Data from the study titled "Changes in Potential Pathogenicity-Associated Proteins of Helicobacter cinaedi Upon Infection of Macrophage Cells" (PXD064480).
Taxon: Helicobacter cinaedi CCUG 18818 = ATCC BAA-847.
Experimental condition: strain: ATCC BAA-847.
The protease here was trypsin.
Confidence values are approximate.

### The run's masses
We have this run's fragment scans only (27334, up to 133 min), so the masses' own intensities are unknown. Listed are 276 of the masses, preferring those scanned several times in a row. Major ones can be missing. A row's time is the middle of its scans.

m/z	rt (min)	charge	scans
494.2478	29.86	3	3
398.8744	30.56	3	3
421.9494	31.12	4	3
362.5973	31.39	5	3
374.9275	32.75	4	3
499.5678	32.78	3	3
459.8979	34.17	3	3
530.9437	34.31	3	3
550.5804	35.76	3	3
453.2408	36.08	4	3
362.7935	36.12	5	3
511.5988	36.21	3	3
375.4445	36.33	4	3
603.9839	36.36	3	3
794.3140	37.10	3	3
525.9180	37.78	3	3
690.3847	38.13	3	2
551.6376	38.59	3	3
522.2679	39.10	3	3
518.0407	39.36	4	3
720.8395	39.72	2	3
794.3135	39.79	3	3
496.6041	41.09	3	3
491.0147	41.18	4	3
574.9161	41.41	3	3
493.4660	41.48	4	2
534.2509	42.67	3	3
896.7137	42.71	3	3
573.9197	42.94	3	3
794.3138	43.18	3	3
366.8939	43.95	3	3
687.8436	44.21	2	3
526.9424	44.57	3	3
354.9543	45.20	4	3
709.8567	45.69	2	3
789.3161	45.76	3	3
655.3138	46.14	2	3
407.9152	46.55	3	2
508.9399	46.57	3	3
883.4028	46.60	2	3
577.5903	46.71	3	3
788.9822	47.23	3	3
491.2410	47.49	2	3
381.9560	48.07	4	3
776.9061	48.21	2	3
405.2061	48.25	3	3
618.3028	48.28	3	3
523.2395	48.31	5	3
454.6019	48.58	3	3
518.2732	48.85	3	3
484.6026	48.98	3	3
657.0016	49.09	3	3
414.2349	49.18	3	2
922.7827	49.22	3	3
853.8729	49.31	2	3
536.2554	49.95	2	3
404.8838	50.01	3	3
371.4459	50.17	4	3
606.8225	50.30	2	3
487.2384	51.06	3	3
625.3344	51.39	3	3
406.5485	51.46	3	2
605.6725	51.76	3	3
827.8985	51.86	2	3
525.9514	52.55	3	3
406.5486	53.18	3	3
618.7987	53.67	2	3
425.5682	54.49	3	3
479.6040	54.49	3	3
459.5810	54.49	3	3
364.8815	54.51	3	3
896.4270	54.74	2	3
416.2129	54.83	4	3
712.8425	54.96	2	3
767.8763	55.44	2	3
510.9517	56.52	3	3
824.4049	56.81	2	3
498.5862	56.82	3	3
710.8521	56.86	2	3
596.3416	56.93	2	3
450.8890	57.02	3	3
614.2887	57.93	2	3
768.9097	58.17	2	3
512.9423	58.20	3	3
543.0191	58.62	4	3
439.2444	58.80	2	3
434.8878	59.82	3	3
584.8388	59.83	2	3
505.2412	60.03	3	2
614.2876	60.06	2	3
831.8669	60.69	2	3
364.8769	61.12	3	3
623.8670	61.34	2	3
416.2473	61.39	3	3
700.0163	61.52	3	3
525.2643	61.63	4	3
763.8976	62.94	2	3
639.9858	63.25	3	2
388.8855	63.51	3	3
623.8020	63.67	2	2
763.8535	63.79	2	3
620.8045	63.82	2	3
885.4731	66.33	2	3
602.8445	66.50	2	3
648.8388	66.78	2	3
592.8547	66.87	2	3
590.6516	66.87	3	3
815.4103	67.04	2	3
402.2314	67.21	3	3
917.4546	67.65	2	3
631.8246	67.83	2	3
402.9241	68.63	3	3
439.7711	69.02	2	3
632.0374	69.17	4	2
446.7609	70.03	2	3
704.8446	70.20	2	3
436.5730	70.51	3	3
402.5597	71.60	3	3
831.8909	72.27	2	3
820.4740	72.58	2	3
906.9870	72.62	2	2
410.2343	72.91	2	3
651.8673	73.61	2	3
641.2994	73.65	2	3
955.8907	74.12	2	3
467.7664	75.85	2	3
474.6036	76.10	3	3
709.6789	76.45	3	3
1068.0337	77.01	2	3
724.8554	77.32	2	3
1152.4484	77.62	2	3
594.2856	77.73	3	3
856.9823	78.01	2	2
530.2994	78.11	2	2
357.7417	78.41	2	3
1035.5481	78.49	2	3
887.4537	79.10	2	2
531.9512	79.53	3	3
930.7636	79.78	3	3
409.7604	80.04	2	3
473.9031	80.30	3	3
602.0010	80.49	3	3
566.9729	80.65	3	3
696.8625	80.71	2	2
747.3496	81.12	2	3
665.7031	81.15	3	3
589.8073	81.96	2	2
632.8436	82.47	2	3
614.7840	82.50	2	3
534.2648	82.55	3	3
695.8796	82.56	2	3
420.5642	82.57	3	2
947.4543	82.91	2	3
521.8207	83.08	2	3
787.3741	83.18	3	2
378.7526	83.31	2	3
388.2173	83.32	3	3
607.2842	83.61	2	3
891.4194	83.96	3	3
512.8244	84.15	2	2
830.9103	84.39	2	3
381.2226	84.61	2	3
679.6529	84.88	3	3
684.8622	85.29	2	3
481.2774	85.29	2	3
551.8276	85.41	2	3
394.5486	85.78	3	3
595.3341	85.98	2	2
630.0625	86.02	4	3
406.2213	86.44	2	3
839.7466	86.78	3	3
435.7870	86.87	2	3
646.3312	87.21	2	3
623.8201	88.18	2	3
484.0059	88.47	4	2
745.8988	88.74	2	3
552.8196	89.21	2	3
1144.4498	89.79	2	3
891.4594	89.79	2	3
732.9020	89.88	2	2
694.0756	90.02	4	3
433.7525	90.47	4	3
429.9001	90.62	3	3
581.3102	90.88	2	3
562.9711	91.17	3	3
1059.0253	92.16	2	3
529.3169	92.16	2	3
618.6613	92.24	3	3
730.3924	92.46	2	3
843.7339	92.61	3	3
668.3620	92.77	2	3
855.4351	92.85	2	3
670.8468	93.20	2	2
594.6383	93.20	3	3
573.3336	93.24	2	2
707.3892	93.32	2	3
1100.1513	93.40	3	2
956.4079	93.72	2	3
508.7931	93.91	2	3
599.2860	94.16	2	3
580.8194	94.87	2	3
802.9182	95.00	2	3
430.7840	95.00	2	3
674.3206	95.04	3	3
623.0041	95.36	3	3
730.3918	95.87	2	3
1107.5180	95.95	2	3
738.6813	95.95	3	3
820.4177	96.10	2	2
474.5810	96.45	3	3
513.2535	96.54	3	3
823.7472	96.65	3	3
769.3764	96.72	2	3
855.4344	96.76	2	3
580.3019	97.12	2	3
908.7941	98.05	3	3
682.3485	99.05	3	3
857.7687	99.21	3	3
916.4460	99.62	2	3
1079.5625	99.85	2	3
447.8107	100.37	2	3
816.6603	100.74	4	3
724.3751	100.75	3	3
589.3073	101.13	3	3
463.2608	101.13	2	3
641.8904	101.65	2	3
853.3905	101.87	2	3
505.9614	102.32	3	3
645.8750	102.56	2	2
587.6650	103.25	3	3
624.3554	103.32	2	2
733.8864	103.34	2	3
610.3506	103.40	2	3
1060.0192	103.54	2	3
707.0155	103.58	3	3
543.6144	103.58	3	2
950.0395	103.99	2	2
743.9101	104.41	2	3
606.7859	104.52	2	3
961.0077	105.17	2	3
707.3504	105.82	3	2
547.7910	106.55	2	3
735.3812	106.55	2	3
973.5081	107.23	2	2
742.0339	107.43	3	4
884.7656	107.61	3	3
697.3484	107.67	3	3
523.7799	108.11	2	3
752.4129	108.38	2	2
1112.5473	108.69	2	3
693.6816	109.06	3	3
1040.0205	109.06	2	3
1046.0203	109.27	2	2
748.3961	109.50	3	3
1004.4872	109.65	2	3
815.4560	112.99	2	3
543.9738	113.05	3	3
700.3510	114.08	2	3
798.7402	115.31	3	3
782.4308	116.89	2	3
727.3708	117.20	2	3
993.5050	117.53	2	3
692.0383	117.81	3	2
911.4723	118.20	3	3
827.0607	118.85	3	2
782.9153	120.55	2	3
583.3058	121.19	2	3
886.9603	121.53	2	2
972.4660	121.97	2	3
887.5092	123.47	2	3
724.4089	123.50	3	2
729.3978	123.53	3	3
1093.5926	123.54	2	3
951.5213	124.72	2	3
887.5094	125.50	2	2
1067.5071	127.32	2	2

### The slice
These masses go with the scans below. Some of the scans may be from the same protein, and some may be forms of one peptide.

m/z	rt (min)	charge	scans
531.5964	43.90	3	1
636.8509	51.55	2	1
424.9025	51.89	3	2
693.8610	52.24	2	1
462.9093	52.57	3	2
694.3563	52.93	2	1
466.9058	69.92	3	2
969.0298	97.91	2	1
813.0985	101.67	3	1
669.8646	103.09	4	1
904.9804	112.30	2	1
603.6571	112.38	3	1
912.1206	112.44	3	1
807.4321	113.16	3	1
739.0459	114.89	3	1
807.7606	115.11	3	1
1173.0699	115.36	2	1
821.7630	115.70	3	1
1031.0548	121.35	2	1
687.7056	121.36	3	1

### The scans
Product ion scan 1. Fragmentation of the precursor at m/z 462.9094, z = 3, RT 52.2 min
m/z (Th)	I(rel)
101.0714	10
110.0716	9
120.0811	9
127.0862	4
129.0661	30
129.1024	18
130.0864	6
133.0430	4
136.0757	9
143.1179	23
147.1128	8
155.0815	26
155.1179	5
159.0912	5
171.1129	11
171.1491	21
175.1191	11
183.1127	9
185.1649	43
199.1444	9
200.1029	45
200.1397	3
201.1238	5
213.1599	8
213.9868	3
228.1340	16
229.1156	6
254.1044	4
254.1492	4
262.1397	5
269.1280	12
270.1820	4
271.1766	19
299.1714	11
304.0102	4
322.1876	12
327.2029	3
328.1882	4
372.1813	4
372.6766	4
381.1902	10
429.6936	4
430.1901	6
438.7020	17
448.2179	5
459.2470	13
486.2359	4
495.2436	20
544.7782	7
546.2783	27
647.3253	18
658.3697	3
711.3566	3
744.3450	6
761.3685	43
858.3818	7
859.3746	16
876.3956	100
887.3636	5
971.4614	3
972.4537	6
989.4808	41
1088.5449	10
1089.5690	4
Leading candidate: AGAVVIDNTSHFR 99%
Annotated peaks: 876.3956 (y7+) | 200.1029 (b3+) | 761.3685 (y6+) | 185.1649 (internal-VI-CO) | 989.4808 (y8+) | 129.0661 (b2+) | 546.2783 (y4+) | 143.1179 (internal-AV-CO) | 171.1491 (internal-VV-CO) | 495.2436 (y8++) | 271.1766 (a4+) | 647.3253 (y5+) | 438.7020 (y7++) | 859.3746 (y7-NH3+) | 228.1340 (internal-GAV) | 459.2470 (y3+) | 322.1876 (y2+) | 175.1191 (y1+) | 299.1714 (b4+) | 171.1129 (internal-AV) | 101.0714 (a2+) | 1088.5449 (y9+) | 381.1902 (y6++) | 199.1444 (internal-VV) | 120.0811 (imm(F)) | 110.0716 (imm(H)) | 213.1599 (internal-VI) | 544.7782 (y9++) | 858.3818 (y7-H2O+) | 744.3450 (y6-NH3+) | 972.4537 (y8-NH3+) | 430.1901 (y7-NH3++) | 486.2359 (y8-H2O++) | 429.6936 (y7-H2O++) | 328.1882 (internal-VID) | 372.1813 (y6-H2O++) | 270.1820 (internal-AVV) | 372.6766 (y6-NH3++) | 971.4614 (y8-H2O+) | 327.2029 (internal-GAVV)

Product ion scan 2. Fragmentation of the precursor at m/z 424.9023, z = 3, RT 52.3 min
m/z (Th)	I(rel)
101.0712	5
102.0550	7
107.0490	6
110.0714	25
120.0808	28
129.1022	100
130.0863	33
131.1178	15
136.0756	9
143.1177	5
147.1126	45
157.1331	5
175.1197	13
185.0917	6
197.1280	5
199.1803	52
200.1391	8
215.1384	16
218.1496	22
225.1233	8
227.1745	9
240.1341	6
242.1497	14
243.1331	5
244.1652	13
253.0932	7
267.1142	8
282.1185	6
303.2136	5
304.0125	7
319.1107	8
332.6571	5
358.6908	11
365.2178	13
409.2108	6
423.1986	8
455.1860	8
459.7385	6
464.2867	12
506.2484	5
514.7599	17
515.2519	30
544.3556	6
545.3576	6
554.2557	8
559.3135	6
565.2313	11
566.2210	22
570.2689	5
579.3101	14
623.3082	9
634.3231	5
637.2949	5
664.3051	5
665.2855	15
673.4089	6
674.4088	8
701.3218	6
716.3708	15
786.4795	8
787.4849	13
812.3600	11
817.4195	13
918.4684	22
Leading candidate: ILQTTHDVFAK 99%
Annotated peaks: 129.1022 (y1-H2O+) | 199.1803 (a2+) | 147.1126 (y1+) | 130.0863 (y1-NH3+) | 515.2519 (y9-NH3++) | 120.0808 (imm(F)) | 110.0714 (imm(H)) | 218.1496 (y2+) | 918.4684 (y8+) | 514.7599 (y9-H2O++) | 716.3708 (y6+) | 579.3101 (y5+) | 242.1497 (internal-LQ) | 817.4195 (y7+) | 365.2178 (y3+) | 464.2867 (y4+) | 358.6908 (y6++) | 227.1745 (b2+) | 455.1860 (internal-TTHD) | 200.1391 (y2-H2O+) | 253.0932 (internal-HD) | 459.7385 (y8++) | 409.2108 (y7++) | 101.0712 (imm(Q))

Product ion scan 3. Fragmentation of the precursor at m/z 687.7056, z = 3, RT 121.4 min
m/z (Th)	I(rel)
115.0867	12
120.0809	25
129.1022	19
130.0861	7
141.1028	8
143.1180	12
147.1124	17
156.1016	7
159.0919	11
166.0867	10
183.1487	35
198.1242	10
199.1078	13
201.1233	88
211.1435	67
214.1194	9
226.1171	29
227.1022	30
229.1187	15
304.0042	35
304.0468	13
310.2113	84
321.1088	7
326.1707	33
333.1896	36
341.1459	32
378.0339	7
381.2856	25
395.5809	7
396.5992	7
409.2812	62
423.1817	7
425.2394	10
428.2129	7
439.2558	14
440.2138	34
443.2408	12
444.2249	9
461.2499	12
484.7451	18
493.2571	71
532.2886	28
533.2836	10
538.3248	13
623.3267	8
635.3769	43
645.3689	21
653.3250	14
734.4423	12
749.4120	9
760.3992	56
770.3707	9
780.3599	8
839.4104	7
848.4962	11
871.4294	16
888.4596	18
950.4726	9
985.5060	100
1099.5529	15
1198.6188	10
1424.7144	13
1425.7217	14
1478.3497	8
Leading candidate: DIPLVVPEVNPQDIAQWK 99%
Annotated peaks: 985.5060 (y8+) | 201.1233 (a2+) | 310.2113 (internal-PLV) | 493.2571 (y8++) | 211.1435 (internal-IP) | 409.2812 (internal-PLVV) | 760.3992 (y6+) | 635.3769 (internal-PLVVPE) | 333.1896 (y2+) | 183.1487 (internal-IP-CO) | 440.2138 (internal-PEVN) | 326.1707 (b3+) | 341.1459 (internal-PQD) | 227.1022 (internal-PE) | 226.1171 (internal-PQ) | 532.2886 (y4+) | 645.3689 (y5+) | 129.1022 (y1-H2O+) | 888.4596 (y7+) | 484.7451 (y8-NH3++) | 147.1124 (y1+) | 871.4294 (y7-NH3+) | 1099.5529 (y9+) | 229.1187 (b2+) | 653.3250 (internal-PQDIAQ) | 439.2558 (b4+) | 1425.7217 (y12+ isotope) | 1424.7144 (y12+) | 199.1078 (internal-PE-CO) | 538.3248 (b5+) | 734.4423 (b7+) | 461.2499 (y3+) | 443.2408 (y3-H2O+) | 159.0919 (imm(W)) | 425.2394 (internal-VVPE) | 198.1242 (internal-PQ-CO) | 1198.6188 (y10+) | 444.2249 (y3-NH3+) | 214.1194 (internal-VN) | 428.2129 (internal-QDIA) | 130.0861 (y1-NH3+)

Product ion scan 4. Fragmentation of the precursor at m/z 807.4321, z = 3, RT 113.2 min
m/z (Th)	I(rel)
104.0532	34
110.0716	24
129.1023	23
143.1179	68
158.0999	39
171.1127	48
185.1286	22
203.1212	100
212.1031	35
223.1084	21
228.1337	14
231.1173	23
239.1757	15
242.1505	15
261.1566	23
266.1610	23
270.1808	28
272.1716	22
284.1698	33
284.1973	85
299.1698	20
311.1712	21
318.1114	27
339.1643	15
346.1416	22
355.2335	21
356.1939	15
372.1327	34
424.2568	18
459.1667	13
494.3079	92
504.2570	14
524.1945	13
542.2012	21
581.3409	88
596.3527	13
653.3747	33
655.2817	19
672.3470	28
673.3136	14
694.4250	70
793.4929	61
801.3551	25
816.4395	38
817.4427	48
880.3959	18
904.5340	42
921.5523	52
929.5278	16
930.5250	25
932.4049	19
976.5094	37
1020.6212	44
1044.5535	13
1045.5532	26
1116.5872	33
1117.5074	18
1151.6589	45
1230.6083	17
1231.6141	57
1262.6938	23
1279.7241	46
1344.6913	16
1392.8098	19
Leading candidate: GIIANPNC[Carbamidomethyl]STIQMVQVLSPLHK 99%
Annotated peaks: 203.1212 (internal-MV-CO) | 494.3079 (y4+) | 581.3409 (y5+) | 284.1973 (b3+) | 694.4250 (y6+) | 143.1179 (a2+) | 793.4929 (y7+) | 921.5523 (y8+) | 171.1127 (b2+) | 1279.7241 (y11+) | 1151.6589 (y10+) | 1020.6212 (y9+) | 904.5340 (y8-NH3+) | 976.5094 (y17++) | 212.1031 (internal-NP) | 372.1327 (internal-PNC[Carbamidomethyl]) | 104.0532 (imm(M)) | 284.1698 (y2+) | 1116.5872 (y20-H2O++) | 110.0716 (imm(H)) | 266.1610 (y2-H2O+) | 1262.6938 (y11-NH3+) | 129.1023 (y1-H2O+) | 231.1173 (internal-MV) | 185.1286 (internal-IA) | 355.2335 (b4+) | 299.1698 (internal-IAN) | 1392.8098 (y12+) | 242.1505 (internal-IQ) | 228.1337 (internal-VQ) | 459.1667 (internal-PNC[Carbamidomethyl]S)
Apparently also in the isolation window: VGLLDADIYGPNIPR [z=2] - 270.1808 (b3+) | 272.1716 (y2+) | 596.3527 (y5+) | 653.3747 (y6+) | 816.4395 (y7+) | 1044.5535 (y9+) | 1230.6083 (y11+)

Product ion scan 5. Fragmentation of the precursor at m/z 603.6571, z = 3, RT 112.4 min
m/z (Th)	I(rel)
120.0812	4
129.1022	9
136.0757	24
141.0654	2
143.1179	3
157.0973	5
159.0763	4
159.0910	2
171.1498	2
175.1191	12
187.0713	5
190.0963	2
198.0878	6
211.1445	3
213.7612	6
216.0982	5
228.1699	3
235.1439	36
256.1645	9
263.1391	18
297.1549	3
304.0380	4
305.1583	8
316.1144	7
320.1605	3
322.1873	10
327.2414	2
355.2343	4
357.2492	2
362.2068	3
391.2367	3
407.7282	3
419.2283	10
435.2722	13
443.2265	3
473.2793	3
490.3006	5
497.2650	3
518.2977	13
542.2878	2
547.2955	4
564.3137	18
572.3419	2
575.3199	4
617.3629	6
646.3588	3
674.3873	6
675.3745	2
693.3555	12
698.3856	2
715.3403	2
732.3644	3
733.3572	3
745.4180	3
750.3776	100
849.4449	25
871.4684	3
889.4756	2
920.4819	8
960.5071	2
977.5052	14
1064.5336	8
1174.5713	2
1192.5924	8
Leading candidate: YVVGVVGASGAVGEEIFR 99%
Annotated peaks: 750.3776 (y6+) | 235.1439 (a2+) | 849.4449 (y7+) | 136.0757 (imm(Y)) | 263.1391 (b2+) | 564.3137 (y4+) | 977.5052 (y9+) | 435.2722 (y3+) | 518.2977 (b5+) | 693.3555 (y5+) | 175.1191 (y1+) | 419.2283 (b4+) | 322.1873 (y2+) | 256.1645 (internal-VVG) | 129.1022 (internal-VG-CO) | 1064.5336 (y10+) | 1192.5924 (y12+) | 920.4819 (y8+) | 305.1583 (y2-NH3+) | 316.1144 (internal-GEE) | 198.0878 (internal-GAS-H2O) | 617.3629 (b6+) | 674.3873 (b7+) | 187.0713 (internal-GE) | 157.0973 (internal-VG) | 216.0982 (internal-GAS) | 490.3006 (a5+) | 355.2343 (internal-VVGV) | 159.0763 (internal-AS) | 120.0812 (imm(F)) | 745.4180 (b8+) | 871.4684 (b10-H2O+) | 733.3572 (y6-NH3+) | 391.2367 (a4+) | 732.3644 (y6-H2O+) | 362.2068 (b3+) | 960.5071 (b11+) | 889.4756 (b10+) | 141.0654 (internal-AS-H2O)

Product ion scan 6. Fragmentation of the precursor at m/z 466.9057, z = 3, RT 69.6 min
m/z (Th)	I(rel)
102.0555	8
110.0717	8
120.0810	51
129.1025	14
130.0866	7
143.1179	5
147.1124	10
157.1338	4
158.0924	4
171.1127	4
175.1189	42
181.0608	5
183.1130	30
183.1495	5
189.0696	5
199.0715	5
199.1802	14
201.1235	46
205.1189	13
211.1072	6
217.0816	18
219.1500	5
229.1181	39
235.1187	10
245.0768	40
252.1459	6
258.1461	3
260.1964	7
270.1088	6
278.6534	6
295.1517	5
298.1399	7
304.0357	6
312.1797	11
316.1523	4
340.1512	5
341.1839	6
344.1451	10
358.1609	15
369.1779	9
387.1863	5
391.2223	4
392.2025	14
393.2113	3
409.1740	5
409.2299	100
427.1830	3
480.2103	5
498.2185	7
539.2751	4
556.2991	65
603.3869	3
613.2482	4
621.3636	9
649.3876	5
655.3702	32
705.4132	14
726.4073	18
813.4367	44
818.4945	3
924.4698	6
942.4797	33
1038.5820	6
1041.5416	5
Leading candidate: LDEVESAVFPHR 99%
Annotated peaks: 409.2299 (y3+) | 556.2991 (y4+) | 120.0810 (imm(F)) | 201.1235 (a2+) | 813.4367 (y7+) | 175.1189 (y1+) | 245.0768 (internal-DE) | 229.1181 (b2+) | 942.4797 (y8+) | 655.3702 (y5+) | 726.4073 (y6+) | 217.0816 (internal-ES) | 358.1609 (b3+) | 392.2025 (y3-NH3+) | 205.1189 (y3++) | 312.1797 (y2+) | 344.1451 (internal-DEV) | 235.1187 (internal-PH) | 110.0717 (imm(H)) | 102.0555 (imm(E)) | 298.1399 (internal-VES-H2O) | 924.4698 (y8-H2O+) | 211.1072 (b2-H2O+) | 278.6534 (y4++) | 199.0715 (internal-ES-H2O) | 340.1512 (b3-H2O+) | 295.1517 (y2-NH3+) | 1041.5416 (y9+) | 143.1179 (internal-AV-CO) | 387.1863 (internal-VESA) | 171.1127 (internal-AV) | 316.1523 (internal-VES) | 539.2751 (y4-NH3+) | 391.2223 (y3-H2O+) | 158.0924 (y1-NH3+) | 258.1461 (internal-SAV)

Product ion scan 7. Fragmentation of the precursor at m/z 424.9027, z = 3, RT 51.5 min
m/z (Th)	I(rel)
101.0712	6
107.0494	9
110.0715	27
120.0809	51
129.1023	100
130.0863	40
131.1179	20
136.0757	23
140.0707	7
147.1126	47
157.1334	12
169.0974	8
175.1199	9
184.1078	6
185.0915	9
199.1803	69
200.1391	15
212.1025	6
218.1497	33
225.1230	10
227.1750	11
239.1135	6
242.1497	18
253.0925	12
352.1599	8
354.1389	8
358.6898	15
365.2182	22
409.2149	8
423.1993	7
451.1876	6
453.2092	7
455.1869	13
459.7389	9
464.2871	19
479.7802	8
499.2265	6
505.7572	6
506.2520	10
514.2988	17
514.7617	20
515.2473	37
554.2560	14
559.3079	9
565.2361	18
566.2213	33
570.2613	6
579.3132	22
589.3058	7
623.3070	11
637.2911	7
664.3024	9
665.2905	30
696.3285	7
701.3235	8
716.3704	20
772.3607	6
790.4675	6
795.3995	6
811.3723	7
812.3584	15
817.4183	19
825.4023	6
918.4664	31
The same precursor as scan 2. Recurring here: scan 2's y4+, y5+, y6+, y6++, y7+, y7++, y8+ and y8++.
Leading candidate: ILQTTHDVFAK 99%
Annotated peaks: 129.1023 (y1-H2O+) | 199.1803 (a2+) | 120.0809 (imm(F)) | 147.1126 (y1+) | 130.0863 (y1-NH3+) | 218.1497 (y2+) | 918.4664 (y8+) | 110.0715 (imm(H)) | 579.3132 (y5+) | 365.2182 (y3+) | 716.3704 (y6+) | 514.7617 (y9-H2O++) | 817.4183 (y7+) | 464.2871 (y4+) | 242.1497 (internal-LQ) | 200.1391 (y2-H2O+) | 358.6898 (y6++) | 455.1869 (internal-TTHD) | 253.0925 (internal-HD) | 227.1750 (b2+) | 459.7389 (y8++) | 352.1599 (internal-HDV) | 409.2149 (y7++) | 354.1389 (internal-THD) | 453.2092 (internal-THDV) | 239.1135 (internal-TH) | 499.2265 (internal-HDVF) | 101.0712 (imm(Q))

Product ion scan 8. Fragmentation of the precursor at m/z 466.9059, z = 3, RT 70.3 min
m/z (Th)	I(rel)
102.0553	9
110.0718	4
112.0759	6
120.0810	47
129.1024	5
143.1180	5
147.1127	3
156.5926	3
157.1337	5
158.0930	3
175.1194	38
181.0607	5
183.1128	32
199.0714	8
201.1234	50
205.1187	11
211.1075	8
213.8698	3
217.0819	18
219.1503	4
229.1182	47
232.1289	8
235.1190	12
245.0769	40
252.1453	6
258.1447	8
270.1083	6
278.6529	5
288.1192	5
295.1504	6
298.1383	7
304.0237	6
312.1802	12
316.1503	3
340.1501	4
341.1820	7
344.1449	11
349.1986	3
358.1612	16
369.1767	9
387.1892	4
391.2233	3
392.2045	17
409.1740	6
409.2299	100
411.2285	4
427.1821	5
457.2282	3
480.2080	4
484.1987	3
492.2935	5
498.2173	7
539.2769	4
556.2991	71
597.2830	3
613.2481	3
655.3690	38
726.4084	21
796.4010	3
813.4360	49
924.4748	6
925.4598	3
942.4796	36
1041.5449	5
Same precursor as scan 6. Shared peaks include that scan's y3++, y4+, y4++, y5+, y6+, y7+, y8+ and y9+.
Leading candidate: LDEVESAVFPHR 99%
Annotated peaks: 409.2299 (y3+) | 556.2991 (y4+) | 201.1234 (a2+) | 813.4360 (y7+) | 120.0810 (imm(F)) | 229.1182 (b2+) | 245.0769 (internal-DE) | 175.1194 (y1+) | 655.3690 (y5+) | 942.4796 (y8+) | 726.4084 (y6+) | 217.0819 (internal-ES) | 392.2045 (y3-NH3+) | 358.1612 (b3+) | 235.1190 (internal-PH) | 312.1802 (y2+) | 344.1449 (internal-DEV) | 205.1187 (y3++) | 102.0553 (imm(E)) | 199.0714 (internal-ES-H2O) | 258.1447 (internal-SAV) | 211.1075 (b2-H2O+) | 298.1383 (internal-VES-H2O) | 270.1083 (internal-ESA-H2O) | 924.4748 (y8-H2O+) | 295.1504 (y2-NH3+) | 1041.5449 (y9+) | 278.6529 (y4++) | 288.1192 (internal-ESA) | 539.2769 (y4-NH3+) | 387.1892 (internal-VESA) | 110.0718 (imm(H)) | 340.1501 (b3-H2O+) | 925.4598 (y8-NH3+) | 156.5926 (y2++) | 316.1503 (internal-VES) | 391.2233 (y3-H2O+) | 158.0930 (y1-NH3+) | 457.2282 (b4+)

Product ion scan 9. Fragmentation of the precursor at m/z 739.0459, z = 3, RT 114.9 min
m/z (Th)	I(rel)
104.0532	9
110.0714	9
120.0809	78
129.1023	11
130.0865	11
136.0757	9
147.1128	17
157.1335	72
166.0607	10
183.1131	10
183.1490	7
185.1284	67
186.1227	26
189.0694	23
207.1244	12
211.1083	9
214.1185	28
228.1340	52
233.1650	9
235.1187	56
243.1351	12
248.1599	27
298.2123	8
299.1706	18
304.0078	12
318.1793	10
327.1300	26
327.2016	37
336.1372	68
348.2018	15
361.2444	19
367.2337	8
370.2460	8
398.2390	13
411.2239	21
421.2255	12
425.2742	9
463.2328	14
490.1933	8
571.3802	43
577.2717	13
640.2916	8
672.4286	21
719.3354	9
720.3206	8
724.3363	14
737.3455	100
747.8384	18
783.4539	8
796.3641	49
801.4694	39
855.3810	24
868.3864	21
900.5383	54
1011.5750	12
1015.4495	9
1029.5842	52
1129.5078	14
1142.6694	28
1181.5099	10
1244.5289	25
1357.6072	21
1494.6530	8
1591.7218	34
Leading candidate: LALNVIPHIDNFMPNDYTK 99%
Annotated peaks: 737.3455 (y6+) | 120.0809 (imm(F)) | 157.1335 (a2+) | 185.1284 (b2+) | 235.1187 (internal-PH) | 228.1340 (internal-LN) | 796.3641 (y13++) | 327.2016 (internal-LNV) | 1591.7218 (y13+) | 214.1185 (internal-NV) | 248.1599 (y2+) | 186.1227 (internal-NV-CO) | 327.1300 (internal-PND) | 1244.5289 (y10+) | 868.3864 (y7+) | 411.2239 (y3+) | 1357.6072 (y11+) | 299.1706 (internal-ALN) | 747.8384 (y12++) | 147.1128 (y1+) | 348.2018 (internal-IPH) | 1129.5078 (y9+) | 724.3363 (internal-PHIDNF) | 463.2328 (internal-PHID) | 398.2390 (internal-ALNV) | 577.2717 (internal-PHIDN) | 207.1244 (internal-PH-CO) | 129.1023 (y1-H2O+) | 130.0865 (y1-NH3+) | 110.0714 (imm(H)) | 104.0532 (imm(M)) | 1015.4495 (y8+) | 136.0757 (imm(Y)) | 719.3354 (y6-H2O+) | 640.2916 (y5+) | 490.1933 (internal-PNDY) | 298.2123 (b3+) | 720.3206 (y6-NH3+)

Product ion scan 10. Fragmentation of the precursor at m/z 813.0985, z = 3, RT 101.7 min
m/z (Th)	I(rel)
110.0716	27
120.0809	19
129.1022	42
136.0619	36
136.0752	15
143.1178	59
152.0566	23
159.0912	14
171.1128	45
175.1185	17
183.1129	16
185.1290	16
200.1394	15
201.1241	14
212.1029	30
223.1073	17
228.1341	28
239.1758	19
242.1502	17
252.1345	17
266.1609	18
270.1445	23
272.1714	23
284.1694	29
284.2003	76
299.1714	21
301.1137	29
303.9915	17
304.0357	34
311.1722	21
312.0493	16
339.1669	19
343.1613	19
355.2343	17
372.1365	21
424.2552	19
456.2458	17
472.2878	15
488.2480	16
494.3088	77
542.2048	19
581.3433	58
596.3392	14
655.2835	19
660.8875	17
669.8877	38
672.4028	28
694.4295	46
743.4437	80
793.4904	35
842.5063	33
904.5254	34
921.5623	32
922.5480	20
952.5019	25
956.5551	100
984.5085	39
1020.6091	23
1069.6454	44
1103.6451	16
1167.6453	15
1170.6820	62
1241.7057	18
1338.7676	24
Leading candidate: GIIANPNC[Carbamidomethyl]STIQM[Oxidation]VQVLSPLHK via the M+1 peak 99%
Annotated peaks: 494.3088 (y4+) | 284.2003 (b3+) | 143.1178 (a2+) | 581.3433 (y5+) | 694.4295 (y6+) | 171.1128 (b2+) | 129.1022 (y1-H2O+) | 984.5085 (y17++) | 793.4904 (y7+) | 904.5254 (y8-NH3+) | 921.5623 (y8+) | 284.1694 (y2+) | 110.0716 (imm(H)) | 952.5019 (y17-CH4SO++) | 1020.6091 (y9+) | 372.1365 (internal-PNC[Carbamidomethyl]) | 299.1714 (internal-IAN) | 266.1609 (y2-H2O+) | 355.2343 (b4+) | 1167.6453 (y10+)

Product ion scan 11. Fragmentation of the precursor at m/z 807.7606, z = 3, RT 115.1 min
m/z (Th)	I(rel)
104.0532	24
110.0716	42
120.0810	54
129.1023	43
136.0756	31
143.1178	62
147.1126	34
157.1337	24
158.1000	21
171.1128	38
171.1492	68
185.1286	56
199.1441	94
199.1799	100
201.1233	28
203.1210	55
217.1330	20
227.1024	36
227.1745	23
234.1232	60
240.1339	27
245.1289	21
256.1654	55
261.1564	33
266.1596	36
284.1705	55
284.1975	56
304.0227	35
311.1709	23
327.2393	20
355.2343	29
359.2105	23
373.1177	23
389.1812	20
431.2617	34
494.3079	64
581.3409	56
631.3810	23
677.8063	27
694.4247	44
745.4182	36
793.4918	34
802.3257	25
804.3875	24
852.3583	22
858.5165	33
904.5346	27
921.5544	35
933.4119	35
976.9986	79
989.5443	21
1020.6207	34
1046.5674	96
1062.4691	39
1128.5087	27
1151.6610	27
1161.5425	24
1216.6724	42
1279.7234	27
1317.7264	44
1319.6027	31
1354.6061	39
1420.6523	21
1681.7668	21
Relative to scan 4, the neutral mass is about 0.99 Da heavier. Shared peaks include that scan's y4+, y5+, y6+, y7+, y8+, y9+, y10+ and y11+. Shifted by that mass, divided by the ion's charge: scan 4's y17++ to 976.9986.
Leading candidate: GIIANPN[Deamidated]C[Carbamidomethyl]STIQMVQVLSPLHK 85%
Annotated peaks: 976.9986 (y17++) | 494.3079 (y4+) | 143.1178 (a2+) | 284.1975 (b3+) | 581.3409 (y5+) | 284.1705 (y2+) | 694.4247 (y6+) | 129.1023 (y1-H2O+) | 110.0716 (imm(H)) | 171.1128 (b2+) | 266.1596 (y2-H2O+) | 921.5544 (y8+) | 1020.6207 (y9+) | 793.4918 (y7+) | 147.1126 (y1+) | 355.2343 (b4+) | 904.5346 (y8-NH3+) | 1151.6610 (y10+) | 1279.7234 (y11+) | 104.0532 (imm(M)) | 373.1177 (internal-PN[Deamidated]C[Carbamidomethyl]) | 327.2393 (a4+)

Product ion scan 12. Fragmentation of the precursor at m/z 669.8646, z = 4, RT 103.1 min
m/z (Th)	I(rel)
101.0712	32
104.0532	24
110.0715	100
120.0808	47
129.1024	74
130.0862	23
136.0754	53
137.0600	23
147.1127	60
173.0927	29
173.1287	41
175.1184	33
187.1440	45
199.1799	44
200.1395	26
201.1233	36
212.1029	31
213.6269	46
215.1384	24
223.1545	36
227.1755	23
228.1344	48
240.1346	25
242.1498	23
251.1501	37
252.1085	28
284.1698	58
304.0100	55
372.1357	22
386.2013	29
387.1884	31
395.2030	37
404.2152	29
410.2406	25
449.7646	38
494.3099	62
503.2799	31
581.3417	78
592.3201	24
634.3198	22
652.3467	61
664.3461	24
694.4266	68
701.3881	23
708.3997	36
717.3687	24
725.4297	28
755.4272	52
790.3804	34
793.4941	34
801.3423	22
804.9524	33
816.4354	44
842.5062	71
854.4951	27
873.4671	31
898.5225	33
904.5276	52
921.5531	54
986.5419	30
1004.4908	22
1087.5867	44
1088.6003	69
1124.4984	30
Compared with scan 4, the neutral mass is about 256.15 Da heavier. The peaks in common include scan 4's y2+, y4+, y5+, y6+, y7+ and y8+.
Leading candidate: QKGIIANPNC[Carbamidomethyl]STIQMVQVLSPLHK 90%
Annotated peaks: 110.0715 (imm(H)) | 581.3417 (y5+) | 129.1024 (y1-H2O+) | 694.4266 (y6+) | 494.3099 (y4+) | 147.1127 (y1+) | 284.1698 (y2+) | 921.5531 (y8+) | 904.5276 (y8-NH3+) | 120.0808 (b2-H2O++) | 708.3997 (b7-NH3+) | 793.4941 (y7+) | 101.0712 (a1+) | 725.4297 (b7+) | 240.1346 (b2-NH3+) | 410.2406 (b4-NH3+) | 104.0532 (imm(M)) | 130.0862 (y1-NH3+) | 372.1357 (internal-PNC[Carbamidomethyl])

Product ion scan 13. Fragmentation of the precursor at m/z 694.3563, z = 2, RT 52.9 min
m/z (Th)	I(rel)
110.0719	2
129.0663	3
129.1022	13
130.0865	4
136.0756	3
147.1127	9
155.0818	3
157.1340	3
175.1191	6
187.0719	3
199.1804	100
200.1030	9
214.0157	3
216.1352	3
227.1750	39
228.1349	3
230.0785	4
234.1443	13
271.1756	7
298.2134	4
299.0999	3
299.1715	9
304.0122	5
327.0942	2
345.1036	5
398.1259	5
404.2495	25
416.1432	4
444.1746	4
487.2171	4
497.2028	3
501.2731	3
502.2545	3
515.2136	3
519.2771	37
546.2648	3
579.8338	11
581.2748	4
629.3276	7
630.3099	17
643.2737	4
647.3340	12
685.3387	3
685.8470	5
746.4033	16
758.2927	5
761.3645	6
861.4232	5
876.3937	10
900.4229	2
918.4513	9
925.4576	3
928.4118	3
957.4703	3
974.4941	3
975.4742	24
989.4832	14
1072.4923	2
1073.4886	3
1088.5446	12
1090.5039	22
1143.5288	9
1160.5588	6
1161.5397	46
Leading candidate: AGAVVIDNTSHFR via the M+1 peak 90%
Annotated peaks: 630.3099 (y5-NH3+) | 989.4832 (y8+) | 1088.5446 (y9+) | 647.3340 (y5+) | 876.3937 (y7+) | 200.1030 (b3+) | 299.1715 (b4+) | 271.1756 (a4+) | 629.3276 (y5-H2O+) | 761.3645 (y6+) | 175.1191 (y1+) | 685.3387 (prec-NH3++) | 129.0663 (b2+) | 110.0719 (imm(H))

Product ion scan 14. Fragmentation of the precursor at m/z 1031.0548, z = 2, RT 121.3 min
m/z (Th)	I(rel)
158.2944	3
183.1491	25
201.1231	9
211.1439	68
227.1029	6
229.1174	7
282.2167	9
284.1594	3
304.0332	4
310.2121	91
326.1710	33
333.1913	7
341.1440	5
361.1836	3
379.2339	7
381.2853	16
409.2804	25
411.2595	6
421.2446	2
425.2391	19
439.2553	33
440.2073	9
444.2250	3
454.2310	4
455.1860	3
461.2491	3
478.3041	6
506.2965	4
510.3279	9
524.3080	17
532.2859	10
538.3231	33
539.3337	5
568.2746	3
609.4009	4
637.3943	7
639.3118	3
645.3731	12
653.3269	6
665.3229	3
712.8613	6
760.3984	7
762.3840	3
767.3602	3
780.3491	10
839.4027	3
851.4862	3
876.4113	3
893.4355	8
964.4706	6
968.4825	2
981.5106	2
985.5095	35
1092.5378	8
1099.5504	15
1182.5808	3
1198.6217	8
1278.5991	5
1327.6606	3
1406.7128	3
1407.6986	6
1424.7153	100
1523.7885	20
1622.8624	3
The same neutral mass as scan 3, in a different charge state and at about the same time. Shared peaks include scan 3's y3+, y4+, y5+, y6+, y8+, y9+, y10+ and y12+.
Leading candidate: DIPLVVPEVNPQDIAQWK 99%
Annotated peaks: 1424.7153 (y12+) | 310.2121 (internal-PLV) | 211.1439 (internal-IP) | 985.5095 (y8+) | 538.3231 (b5+) | 326.1710 (b3+) | 439.2553 (b4+) | 409.2804 (internal-PLVV) | 183.1491 (internal-IP-CO) | 1523.7885 (y13+) | 425.2391 (internal-VVPE) | 1099.5504 (y9+) | 645.3731 (y5+) | 532.2859 (y4+) | 510.3279 (a5+) | 201.1231 (a2+) | 1198.6217 (y10+) | 760.3984 (y6+) | 637.3943 (b6+) | 333.1913 (y2+) | 229.1174 (b2+) | 712.8613 (y12++) | 653.3269 (internal-PQDIAQ) | 227.1029 (internal-PE) | 411.2595 (a4+) | 1407.6986 (y12-NH3+) | 341.1440 (internal-PQD) | 454.2310 (internal-PQDI) | 609.4009 (a6+) | 1622.8624 (y14+) | 455.1860 (internal-NPQD) | 1406.7128 (y12-H2O+) | 461.2491 (y3+) | 1327.6606 (y11+) | 665.3229 (internal-PEVNPQ) | 444.2250 (y3-NH3+) | 968.4825 (y8-NH3+) | 421.2446 (b4-H2O+)

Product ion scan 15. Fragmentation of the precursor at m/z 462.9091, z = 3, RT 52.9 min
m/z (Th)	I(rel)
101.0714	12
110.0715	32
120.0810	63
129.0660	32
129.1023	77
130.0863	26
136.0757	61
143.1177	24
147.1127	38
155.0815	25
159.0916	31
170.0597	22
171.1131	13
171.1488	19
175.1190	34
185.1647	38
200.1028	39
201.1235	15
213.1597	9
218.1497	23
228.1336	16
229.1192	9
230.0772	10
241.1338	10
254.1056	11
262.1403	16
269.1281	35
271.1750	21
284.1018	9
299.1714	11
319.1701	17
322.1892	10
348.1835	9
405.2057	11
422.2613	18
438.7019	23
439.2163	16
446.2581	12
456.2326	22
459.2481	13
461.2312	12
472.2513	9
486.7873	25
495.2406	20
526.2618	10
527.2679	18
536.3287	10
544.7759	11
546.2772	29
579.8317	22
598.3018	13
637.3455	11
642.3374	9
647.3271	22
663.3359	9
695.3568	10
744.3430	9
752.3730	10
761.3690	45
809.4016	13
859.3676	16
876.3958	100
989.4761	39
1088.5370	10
Same precursor as scan 1. The peaks in common include scan 1's y5+, y6+, y7+, y7++, y8+, y8++, y9+ and y9++.
Leading candidate: AGAVVIDNTSHFR 99%
Annotated peaks: 876.3958 (y7+) | 120.0810 (imm(F)) | 761.3690 (y6+) | 200.1028 (b3+) | 989.4761 (y8+) | 185.1647 (internal-VI-CO) | 175.1190 (y1+) | 110.0715 (imm(H)) | 129.0660 (b2+) | 546.2772 (y4+) | 143.1177 (internal-AV-CO) | 438.7019 (y7++) | 647.3271 (y5+) | 271.1750 (a4+) | 495.2406 (y8++) | 859.3676 (y7-NH3+) | 228.1336 (internal-GAV) | 201.1235 (internal-ID-CO) | 459.2481 (y3+) | 171.1131 (internal-AV) | 101.0714 (a2+) | 544.7759 (y9++) | 299.1714 (b4+) | 1088.5370 (y9+) | 322.1892 (y2+) | 230.0772 (internal-DN) | 229.1192 (internal-ID) | 744.3430 (y6-NH3+) | 213.1597 (internal-VI)

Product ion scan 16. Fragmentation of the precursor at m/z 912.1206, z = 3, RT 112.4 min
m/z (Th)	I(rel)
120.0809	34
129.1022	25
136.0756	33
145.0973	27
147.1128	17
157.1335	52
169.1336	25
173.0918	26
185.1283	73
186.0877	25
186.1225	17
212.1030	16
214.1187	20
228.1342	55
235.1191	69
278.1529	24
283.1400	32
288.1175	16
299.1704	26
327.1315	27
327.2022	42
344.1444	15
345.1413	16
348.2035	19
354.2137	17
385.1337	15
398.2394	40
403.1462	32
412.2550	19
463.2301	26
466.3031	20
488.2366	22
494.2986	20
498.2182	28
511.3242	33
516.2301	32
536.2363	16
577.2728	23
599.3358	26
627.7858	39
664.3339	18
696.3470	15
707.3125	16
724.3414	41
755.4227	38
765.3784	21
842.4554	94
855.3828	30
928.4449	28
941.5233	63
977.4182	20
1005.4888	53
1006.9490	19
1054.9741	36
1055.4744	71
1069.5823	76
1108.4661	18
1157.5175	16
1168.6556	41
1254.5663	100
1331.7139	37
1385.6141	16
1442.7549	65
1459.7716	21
Leading candidate: LALNVIPHIDNFMPNDYTKEEMK via the M+2 peak 95%
Annotated peaks: 1254.5663 (y10+) | 185.1283 (b2+) | 1055.4744 (y17++ isotope) | 157.1335 (a2+) | 327.2022 (internal-LNV) | 724.3414 (internal-PHIDNF) | 398.2394 (internal-ALNV) | 627.7858 (y10++) | 1054.9741 (y17++) | 120.0809 (imm(F)) | 136.0756 (imm(Y)) | 511.3242 (b5+) | 928.4449 (y7+) | 327.1315 (internal-PND) | 299.1704 (internal-ALN) | 463.2301 (internal-PHID) | 129.1022 (y1-H2O+) | 278.1529 (y2+) | 577.2728 (internal-PHIDN) | 488.2366 (internal-TKEE) | 765.3784 (y6+) | 494.2986 (b5-NH3+) | 348.2035 (internal-IPH) | 412.2550 (b4+) | 664.3339 (y5+) | 147.1128 (y1+) | 536.2363 (y4+) | 1157.5175 (y9+) | 1385.6141 (y11+)

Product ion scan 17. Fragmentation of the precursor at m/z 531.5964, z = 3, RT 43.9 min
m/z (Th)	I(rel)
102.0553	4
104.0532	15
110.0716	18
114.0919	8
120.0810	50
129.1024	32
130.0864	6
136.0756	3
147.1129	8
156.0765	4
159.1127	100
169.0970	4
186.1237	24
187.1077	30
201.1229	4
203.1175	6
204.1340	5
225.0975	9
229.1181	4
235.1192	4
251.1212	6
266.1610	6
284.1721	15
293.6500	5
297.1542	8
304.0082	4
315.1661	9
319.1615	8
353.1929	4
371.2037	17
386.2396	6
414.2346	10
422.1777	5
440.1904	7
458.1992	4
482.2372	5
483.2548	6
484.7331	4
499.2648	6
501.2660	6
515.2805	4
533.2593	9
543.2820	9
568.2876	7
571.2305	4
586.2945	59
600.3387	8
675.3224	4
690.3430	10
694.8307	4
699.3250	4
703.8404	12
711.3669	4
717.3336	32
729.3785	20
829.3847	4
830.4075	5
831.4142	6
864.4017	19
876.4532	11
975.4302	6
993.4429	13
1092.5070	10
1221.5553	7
Leading candidate: SVGKEVEFMSQSHK 99%
Annotated peaks: 159.1127 (a2+) | 586.2945 (y5+) | 120.0810 (imm(F)) | 717.3336 (y6+) | 129.1024 (y1-H2O+) | 187.1077 (b2+) | 186.1237 (internal-GK) | 729.3785 (b7+) | 864.4017 (y7+) | 110.0716 (imm(H)) | 371.2037 (y3+) | 284.1721 (y2+) | 104.0532 (imm(M)) | 993.4429 (y8+) | 703.8404 (y12++) | 876.4532 (b8+) | 414.2346 (internal-VGKE) | 1092.5070 (y9+) | 225.0975 (internal-SH) | 315.1661 (internal-GKE) | 600.3387 (b6+) | 297.1542 (internal-GKE-H2O) | 147.1129 (y1+) | 568.2876 (y5-H2O+) | 1221.5553 (y10+) | 440.1904 (internal-SQSH) | 266.1610 (y2-H2O+) | 975.4302 (y8-H2O+) | 499.2648 (y4+) | 130.0864 (y1-NH3+) | 501.2660 (b5+) | 483.2548 (b5-H2O+) | 482.2372 (y4-NH3+) | 293.6500 (y5++) | 699.3250 (y6-H2O+) | 102.0553 (imm(E)) | 201.1229 (internal-EV-CO) | 229.1181 (internal-EV) | 353.1929 (y3-H2O+) | 169.0970 (b2-H2O+) | 711.3669 (b7-H2O+) | 694.8307 (y12-H2O++) | 675.3224 (y11++)

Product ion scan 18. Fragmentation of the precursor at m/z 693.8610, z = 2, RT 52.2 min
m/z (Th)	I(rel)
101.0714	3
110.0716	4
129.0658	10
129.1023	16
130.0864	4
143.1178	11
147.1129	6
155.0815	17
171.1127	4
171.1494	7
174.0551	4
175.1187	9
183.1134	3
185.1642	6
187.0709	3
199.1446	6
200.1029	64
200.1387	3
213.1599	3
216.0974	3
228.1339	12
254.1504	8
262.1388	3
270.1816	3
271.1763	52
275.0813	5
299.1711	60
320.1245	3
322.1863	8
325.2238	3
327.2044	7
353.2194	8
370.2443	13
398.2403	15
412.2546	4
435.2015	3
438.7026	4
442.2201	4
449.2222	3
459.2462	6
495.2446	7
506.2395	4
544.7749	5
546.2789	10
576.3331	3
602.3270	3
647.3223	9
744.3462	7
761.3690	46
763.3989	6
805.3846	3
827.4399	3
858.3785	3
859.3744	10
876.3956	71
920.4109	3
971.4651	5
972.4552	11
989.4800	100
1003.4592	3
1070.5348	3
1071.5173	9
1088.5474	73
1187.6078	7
The same neutral mass as scan 1, in a different charge state and at about the same time. Recurring here: that scan's y5+, y6+, y7+, y7++, y8+, y8++, y9+ and y9++.
Leading candidate: AGAVVIDNTSHFR 99%
Annotated peaks: 989.4800 (y8+) | 1088.5474 (y9+) | 876.3956 (y7+) | 200.1029 (b3+) | 299.1711 (b4+) | 271.1763 (a4+) | 761.3690 (y6+) | 398.2403 (b5+) | 370.2443 (a5+) | 228.1339 (internal-GAV) | 972.4552 (y8-NH3+) | 143.1178 (internal-AV-CO) | 129.0658 (b2+) | 859.3744 (y7-NH3+) | 546.2789 (y4+) | 647.3223 (y5+) | 1071.5173 (y9-NH3+) | 175.1187 (y1+) | 322.1863 (y2+) | 744.3462 (y6-NH3+) | 171.1494 (internal-VV-CO) | 1187.6078 (y10+) | 327.2044 (internal-GAVV) | 495.2446 (y8++) | 185.1642 (internal-VI-CO) | 199.1446 (internal-VV) | 459.2462 (y3+) | 971.4651 (y8-H2O+) | 544.7749 (y9++) | 171.1127 (internal-AV) | 442.2201 (y3-NH3+) | 110.0716 (imm(H)) | 438.7026 (y7++) | 101.0714 (a2+) | 1070.5348 (y9-H2O+) | 216.0974 (internal-NT) | 858.3785 (y7-H2O+) | 213.1599 (internal-VI) | 270.1816 (internal-AVV)

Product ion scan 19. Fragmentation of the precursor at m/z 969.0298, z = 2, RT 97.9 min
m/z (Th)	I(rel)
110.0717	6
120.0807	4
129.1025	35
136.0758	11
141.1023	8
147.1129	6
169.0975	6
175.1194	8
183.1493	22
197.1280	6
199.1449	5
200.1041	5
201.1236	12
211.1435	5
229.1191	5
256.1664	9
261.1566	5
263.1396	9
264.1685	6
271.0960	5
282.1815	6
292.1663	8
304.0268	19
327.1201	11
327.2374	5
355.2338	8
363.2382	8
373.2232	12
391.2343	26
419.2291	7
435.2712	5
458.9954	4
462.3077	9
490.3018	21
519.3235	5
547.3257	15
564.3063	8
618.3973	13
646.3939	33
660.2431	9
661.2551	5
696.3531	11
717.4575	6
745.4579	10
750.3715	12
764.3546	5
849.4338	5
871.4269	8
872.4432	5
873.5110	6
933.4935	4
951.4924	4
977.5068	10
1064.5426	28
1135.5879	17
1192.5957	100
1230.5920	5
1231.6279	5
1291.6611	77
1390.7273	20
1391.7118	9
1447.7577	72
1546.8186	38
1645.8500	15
Relative to scan 5, the neutral mass is about 128.10 Da heavier. The peaks in common include scan 5's y1+, y3+, y4+, y6+, y7+, y9+, y10+ and y12+. Moved by the same mass: scan 5's b2+ to 391.2343 (b3+ here), b3+ to 490.3018 (b4+ here), b4+ to 547.3257 (b5+ here), b5+ to 646.3939 (b6+ here), b6+ to 745.4579 (b7+ here).
Leading candidate: KYVVGVVGASGAVGEEIFR 99%
Annotated peaks: 1192.5957 (y12+) | 1291.6611 (y13+) | 1447.7577 (y15+) | 1546.8186 (y16+) | 646.3939 (b6+) | 1064.5426 (y10+) | 391.2343 (b3+) | 490.3018 (b4+) | 1390.7273 (y14+) | 1135.5879 (y11+) | 547.3257 (b5+) | 618.3973 (a6+) | 373.2232 (b3-H2O+) | 750.3715 (y6+) | 136.0758 (imm(Y)) | 745.4579 (b7+) | 977.5068 (y9+) | 263.1396 (internal-YV) | 256.1664 (internal-VVG) | 462.3077 (a4+) | 363.2382 (a3+) | 355.2338 (internal-VVGV) | 292.1663 (b2+) | 564.3063 (y4+) | 175.1194 (y1+) | 419.2291 (internal-YVVG) | 873.5110 (b9+) | 264.1685 (a2+) | 849.4338 (y7+) | 199.1449 (internal-VV) | 435.2712 (y3+) | 120.0807 (imm(F))

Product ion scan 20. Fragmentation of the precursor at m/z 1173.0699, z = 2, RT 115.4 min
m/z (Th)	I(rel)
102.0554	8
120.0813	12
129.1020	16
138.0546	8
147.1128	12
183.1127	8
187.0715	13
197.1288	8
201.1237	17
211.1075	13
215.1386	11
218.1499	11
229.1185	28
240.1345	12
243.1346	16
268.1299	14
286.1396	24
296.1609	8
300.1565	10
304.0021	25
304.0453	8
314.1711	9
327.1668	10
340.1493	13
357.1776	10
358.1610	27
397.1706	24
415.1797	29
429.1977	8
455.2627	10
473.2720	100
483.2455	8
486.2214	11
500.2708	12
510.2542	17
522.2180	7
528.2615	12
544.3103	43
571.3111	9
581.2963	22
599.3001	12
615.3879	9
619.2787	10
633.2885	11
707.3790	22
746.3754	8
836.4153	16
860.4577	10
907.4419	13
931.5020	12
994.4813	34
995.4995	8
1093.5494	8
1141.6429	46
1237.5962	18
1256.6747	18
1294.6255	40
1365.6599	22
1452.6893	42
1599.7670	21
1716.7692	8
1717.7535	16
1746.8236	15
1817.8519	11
Leading candidate: EGVEIAFFSAGGSVSAEYAPSAAK 99%
Annotated peaks: 473.2720 (y5+) | 544.3103 (y6+) | 1452.6893 (y16+) | 1294.6255 (y14+) | 994.4813 (y10+) | 415.1797 (b4+) | 229.1185 (internal-VE) | 397.1706 (b4-H2O+) | 286.1396 (b3+) | 707.3790 (y7+) | 1365.6599 (y15+) | 581.2963 (b6-H2O+) | 1599.7670 (y17+) | 1237.5962 (y13+) | 201.1237 (y2-NH3+) | 510.2542 (b5-H2O+) | 129.1020 (y1-H2O+) | 243.1346 (internal-EI) | 836.4153 (y8+) | 1746.8236 (y18+) | 268.1299 (b3-H2O+) | 907.4419 (y9+) | 211.1075 (internal-VE-H2O) | 187.0715 (b2+) | 120.0813 (imm(F)) | 500.2708 (a5+) | 528.2615 (b5+) | 599.3001 (b6+) | 147.1128 (y1+) | 1817.8519 (y19+) | 218.1499 (y2+) | 215.1386 (internal-EI-CO) | 455.2627 (y5-H2O+) | 327.1668 (internal-APSA) | 571.3111 (a6+) | 314.1711 (internal-EIA) | 1093.5494 (y11+) | 746.3754 (b7+) | 102.0554 (a1+) | 296.1609 (internal-EIA-H2O)

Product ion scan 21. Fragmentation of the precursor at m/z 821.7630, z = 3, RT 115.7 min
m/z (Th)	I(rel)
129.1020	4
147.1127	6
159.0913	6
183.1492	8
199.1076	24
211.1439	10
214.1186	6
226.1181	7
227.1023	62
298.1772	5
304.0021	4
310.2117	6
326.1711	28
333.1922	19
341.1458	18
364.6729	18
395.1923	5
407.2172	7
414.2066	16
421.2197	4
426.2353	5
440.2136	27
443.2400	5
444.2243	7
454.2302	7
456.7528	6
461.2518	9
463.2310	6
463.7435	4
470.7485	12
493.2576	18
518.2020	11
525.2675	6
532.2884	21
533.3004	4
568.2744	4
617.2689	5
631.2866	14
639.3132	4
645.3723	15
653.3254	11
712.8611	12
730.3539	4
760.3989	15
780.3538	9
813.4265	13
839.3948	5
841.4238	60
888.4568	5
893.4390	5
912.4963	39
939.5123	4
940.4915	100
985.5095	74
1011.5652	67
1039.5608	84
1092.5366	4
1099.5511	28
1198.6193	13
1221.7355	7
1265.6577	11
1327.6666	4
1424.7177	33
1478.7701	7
Against scan 14, the neutral mass is about 402.17 Da heavier. The peaks in common include that scan's y5+, y6+, y8+, y9+, y10+, y11+, y12+ and y12++. Moved by the same mass: scan 14's b2+ to 631.2866 (b5+ here), b4+ to 841.4238 (b7+ here), b5+ to 940.4915 (b8+ here), b6+ to 1039.5608 (b9+ here).
Leading candidate: MDRDIPLVVPEVNPQDIAQWK 99%
Annotated peaks: 940.4915 (b8+) | 1039.5608 (b9+) | 985.5095 (y8+) | 1011.5652 (a9+) | 227.1023 (internal-PE) | 841.4238 (b7+) | 912.4963 (a8+) | 1424.7177 (y12+) | 326.1711 (internal-DIP) | 1099.5511 (y9+) | 440.2136 (internal-PEVN) | 199.1076 (internal-PE-CO) | 532.2884 (y4+) | 333.1922 (y2+) | 364.6729 (b6++) | 493.2576 (y8++) | 341.1458 (internal-PQD) | 760.3989 (y6+) | 645.3723 (y5+) | 631.2866 (b5+) | 1198.6193 (y10+) | 813.4265 (a7+) | 470.7485 (b8++) | 712.8611 (y12++) | 1265.6577 (b11+) | 518.2020 (b4+) | 653.3254 (internal-PQDIAQ) | 211.1439 (internal-IP) | 461.2518 (y3+) | 183.1492 (internal-IP-CO) | 454.2302 (internal-PQDI) | 444.2243 (y3-NH3+) | 226.1181 (internal-PQ) | 1478.7701 (b13+) | 159.0913 (imm(W)) | 214.1186 (internal-VN) | 525.2675 (internal-PQDIA) | 310.2117 (internal-PLV) | 147.1127 (y1+) | 888.4568 (y7+) | 443.2400 (y3-H2O+) | 129.1020 (y1-H2O+) | 421.2197 (b7++) | 1327.6666 (y11+)

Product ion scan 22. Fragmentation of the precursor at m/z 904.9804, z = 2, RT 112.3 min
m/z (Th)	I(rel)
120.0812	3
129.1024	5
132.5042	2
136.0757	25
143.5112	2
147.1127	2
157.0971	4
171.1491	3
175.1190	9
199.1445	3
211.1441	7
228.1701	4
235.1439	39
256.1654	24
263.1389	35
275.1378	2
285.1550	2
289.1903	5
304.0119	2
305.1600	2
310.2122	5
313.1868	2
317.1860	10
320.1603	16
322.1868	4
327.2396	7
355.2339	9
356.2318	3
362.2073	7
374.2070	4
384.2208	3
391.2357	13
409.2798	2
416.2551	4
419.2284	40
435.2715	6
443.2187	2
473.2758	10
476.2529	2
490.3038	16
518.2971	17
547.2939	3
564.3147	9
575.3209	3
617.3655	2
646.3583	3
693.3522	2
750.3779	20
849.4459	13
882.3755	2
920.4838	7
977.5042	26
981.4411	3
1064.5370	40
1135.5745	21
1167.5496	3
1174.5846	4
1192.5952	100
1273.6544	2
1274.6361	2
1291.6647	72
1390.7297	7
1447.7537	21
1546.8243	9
Same neutral mass as scan 5, in a different charge state and at about the same time. The peaks in common include scan 5's y4+, y5+, y6+, y7+, y8+, y9+, y10+ and y12+.
Leading candidate: YVVGVVGASGAVGEEIFR 99%
Annotated peaks: 1192.5952 (y12+) | 1291.6647 (y13+) | 1064.5370 (y10+) | 419.2284 (b4+) | 235.1439 (a2+) | 263.1389 (b2+) | 977.5042 (y9+) | 136.0757 (imm(Y)) | 256.1654 (internal-VVG) | 1447.7537 (y15+) | 1135.5745 (y11+) | 750.3779 (y6+) | 518.2971 (b5+) | 490.3038 (a5+) | 391.2357 (a4+) | 849.4459 (y7+) | 355.2339 (internal-VVGV) | 1546.8243 (y16+) | 175.1190 (y1+) | 564.3147 (y4+) | 920.4838 (y8+) | 1390.7297 (y14+) | 362.2073 (b3+) | 435.2715 (y3+) | 129.1024 (internal-VG-CO) | 157.0971 (internal-VG) | 322.1868 (y2+) | 1174.5846 (y12-H2O+) | 199.1445 (internal-VV) | 171.1491 (internal-VV-CO) | 120.0812 (imm(F)) | 1273.6544 (y13-H2O+) | 313.1868 (internal-GVVG) | 617.3655 (b6+) | 1274.6361 (y13-NH3+) | 305.1600 (y2-NH3+) | 693.3522 (y5+)
Apparently also in the isolation window: GINDELSVVEGMQFDR [z=2] - 285.1550 (b3+) | 882.3755 (y7+) | 981.4411 (y8+) | 1167.5496 (y10+)

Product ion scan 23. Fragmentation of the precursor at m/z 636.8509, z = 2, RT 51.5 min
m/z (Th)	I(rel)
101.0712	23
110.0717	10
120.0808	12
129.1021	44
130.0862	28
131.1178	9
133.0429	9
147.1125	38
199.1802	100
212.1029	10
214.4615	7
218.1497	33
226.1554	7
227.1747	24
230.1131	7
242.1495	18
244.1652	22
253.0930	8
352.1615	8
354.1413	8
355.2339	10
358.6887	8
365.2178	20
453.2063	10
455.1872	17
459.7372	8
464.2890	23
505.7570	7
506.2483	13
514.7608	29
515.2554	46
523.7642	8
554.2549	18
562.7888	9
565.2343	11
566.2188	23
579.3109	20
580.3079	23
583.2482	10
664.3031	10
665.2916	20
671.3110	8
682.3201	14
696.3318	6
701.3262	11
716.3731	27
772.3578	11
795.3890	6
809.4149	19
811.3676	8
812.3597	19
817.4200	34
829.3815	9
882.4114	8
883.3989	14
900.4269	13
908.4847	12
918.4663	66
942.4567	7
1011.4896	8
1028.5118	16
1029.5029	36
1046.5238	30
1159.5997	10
Same neutral mass as scan 7, at another charge and at about the same time. Shared peaks include scan 7's y3+, y4+, y5+, y6+, y6++, y7+, y8+ and y8++.
Leading candidate: ILQTTHDVFAK 99%
Annotated peaks: 199.1802 (a2+) | 918.4663 (y8+) | 515.2554 (y9-NH3++) | 129.1021 (y1-H2O+) | 147.1125 (y1+) | 1029.5029 (y9-NH3+) | 817.4200 (y7+) | 218.1497 (y2+) | 1046.5238 (y9+) | 514.7608 (y9-H2O++) | 130.0862 (y1-NH3+) | 716.3731 (y6+) | 227.1747 (b2+) | 101.0712 (imm(Q)) | 580.3079 (y10++) | 464.2890 (y4+) | 365.2178 (y3+) | 579.3109 (y5+) | 809.4149 (b7+) | 242.1495 (internal-LQ) | 455.1872 (internal-TTHD) | 1028.5118 (y9-H2O+) | 120.0808 (imm(F)) | 908.4847 (b8+) | 212.1029 (internal-QT-H2O) | 453.2063 (internal-THDV) | 110.0717 (imm(H)) | 355.2339 (b3+) | 1159.5997 (y10+) | 358.6887 (y6++) | 253.0930 (internal-HD) | 523.7642 (y9++) | 459.7372 (y8++) | 352.1615 (internal-HDV) | 354.1413 (internal-THD) | 230.1131 (internal-QT)

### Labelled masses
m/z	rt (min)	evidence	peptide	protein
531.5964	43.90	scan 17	SVGKEVEFMSQSHK	asd
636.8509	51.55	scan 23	ILQTTHDVFAK	asd
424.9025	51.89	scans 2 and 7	ILQTTHDVFAK	asd
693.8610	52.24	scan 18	AGAVVIDNTSHFR	asd
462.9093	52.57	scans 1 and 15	AGAVVIDNTSHFR	asd
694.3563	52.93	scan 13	AGAVVIDNTSHFR via the M+1 peak	asd
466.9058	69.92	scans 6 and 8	LDEVESAVFPHR	asd
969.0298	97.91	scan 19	KYVVGVVGASGAVGEEIFR	asd
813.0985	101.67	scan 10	GIIANPNC[Carbamidomethyl]STIQM[Oxidation]VQVLSPLHK via the M+1 peak	asd
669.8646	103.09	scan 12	QKGIIANPNC[Carbamidomethyl]STIQMVQVLSPLHK	asd
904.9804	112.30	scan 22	YVVGVVGASGAVGEEIFR	asd
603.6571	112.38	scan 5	YVVGVVGASGAVGEEIFR	asd
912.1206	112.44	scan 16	LALNVIPHIDNFMPNDYTKEEMK via the M+2 peak	asd
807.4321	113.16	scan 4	GIIANPNC[Carbamidomethyl]STIQMVQVLSPLHK	asd
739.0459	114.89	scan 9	LALNVIPHIDNFMPNDYTK	asd
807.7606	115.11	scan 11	GIIANPN[Deamidated]C[Carbamidomethyl]STIQMVQVLSPLHK	asd
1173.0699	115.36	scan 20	EGVEIAFFSAGGSVSAEYAPSAAK	asd
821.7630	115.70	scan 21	MDRDIPLVVPEVNPQDIAQWK	asd
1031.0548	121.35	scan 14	DIPLVVPEVNPQDIAQWK	asd
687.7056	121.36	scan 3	DIPLVVPEVNPQDIAQWK	asd

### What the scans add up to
- Scans 1, 2, 3, 4, 5, 6, 7, 8, 9, 10, 11, 12, 13, 14, 15, 16, 17, 18, 19, 20, 21, 22 and 23: 13 peptides of Aspartate-semialdehyde dehydrogenase (asd, A0AAI8QGU1). These scans cover residues 3-21, 41-147 and 185-219 of its 342 residues.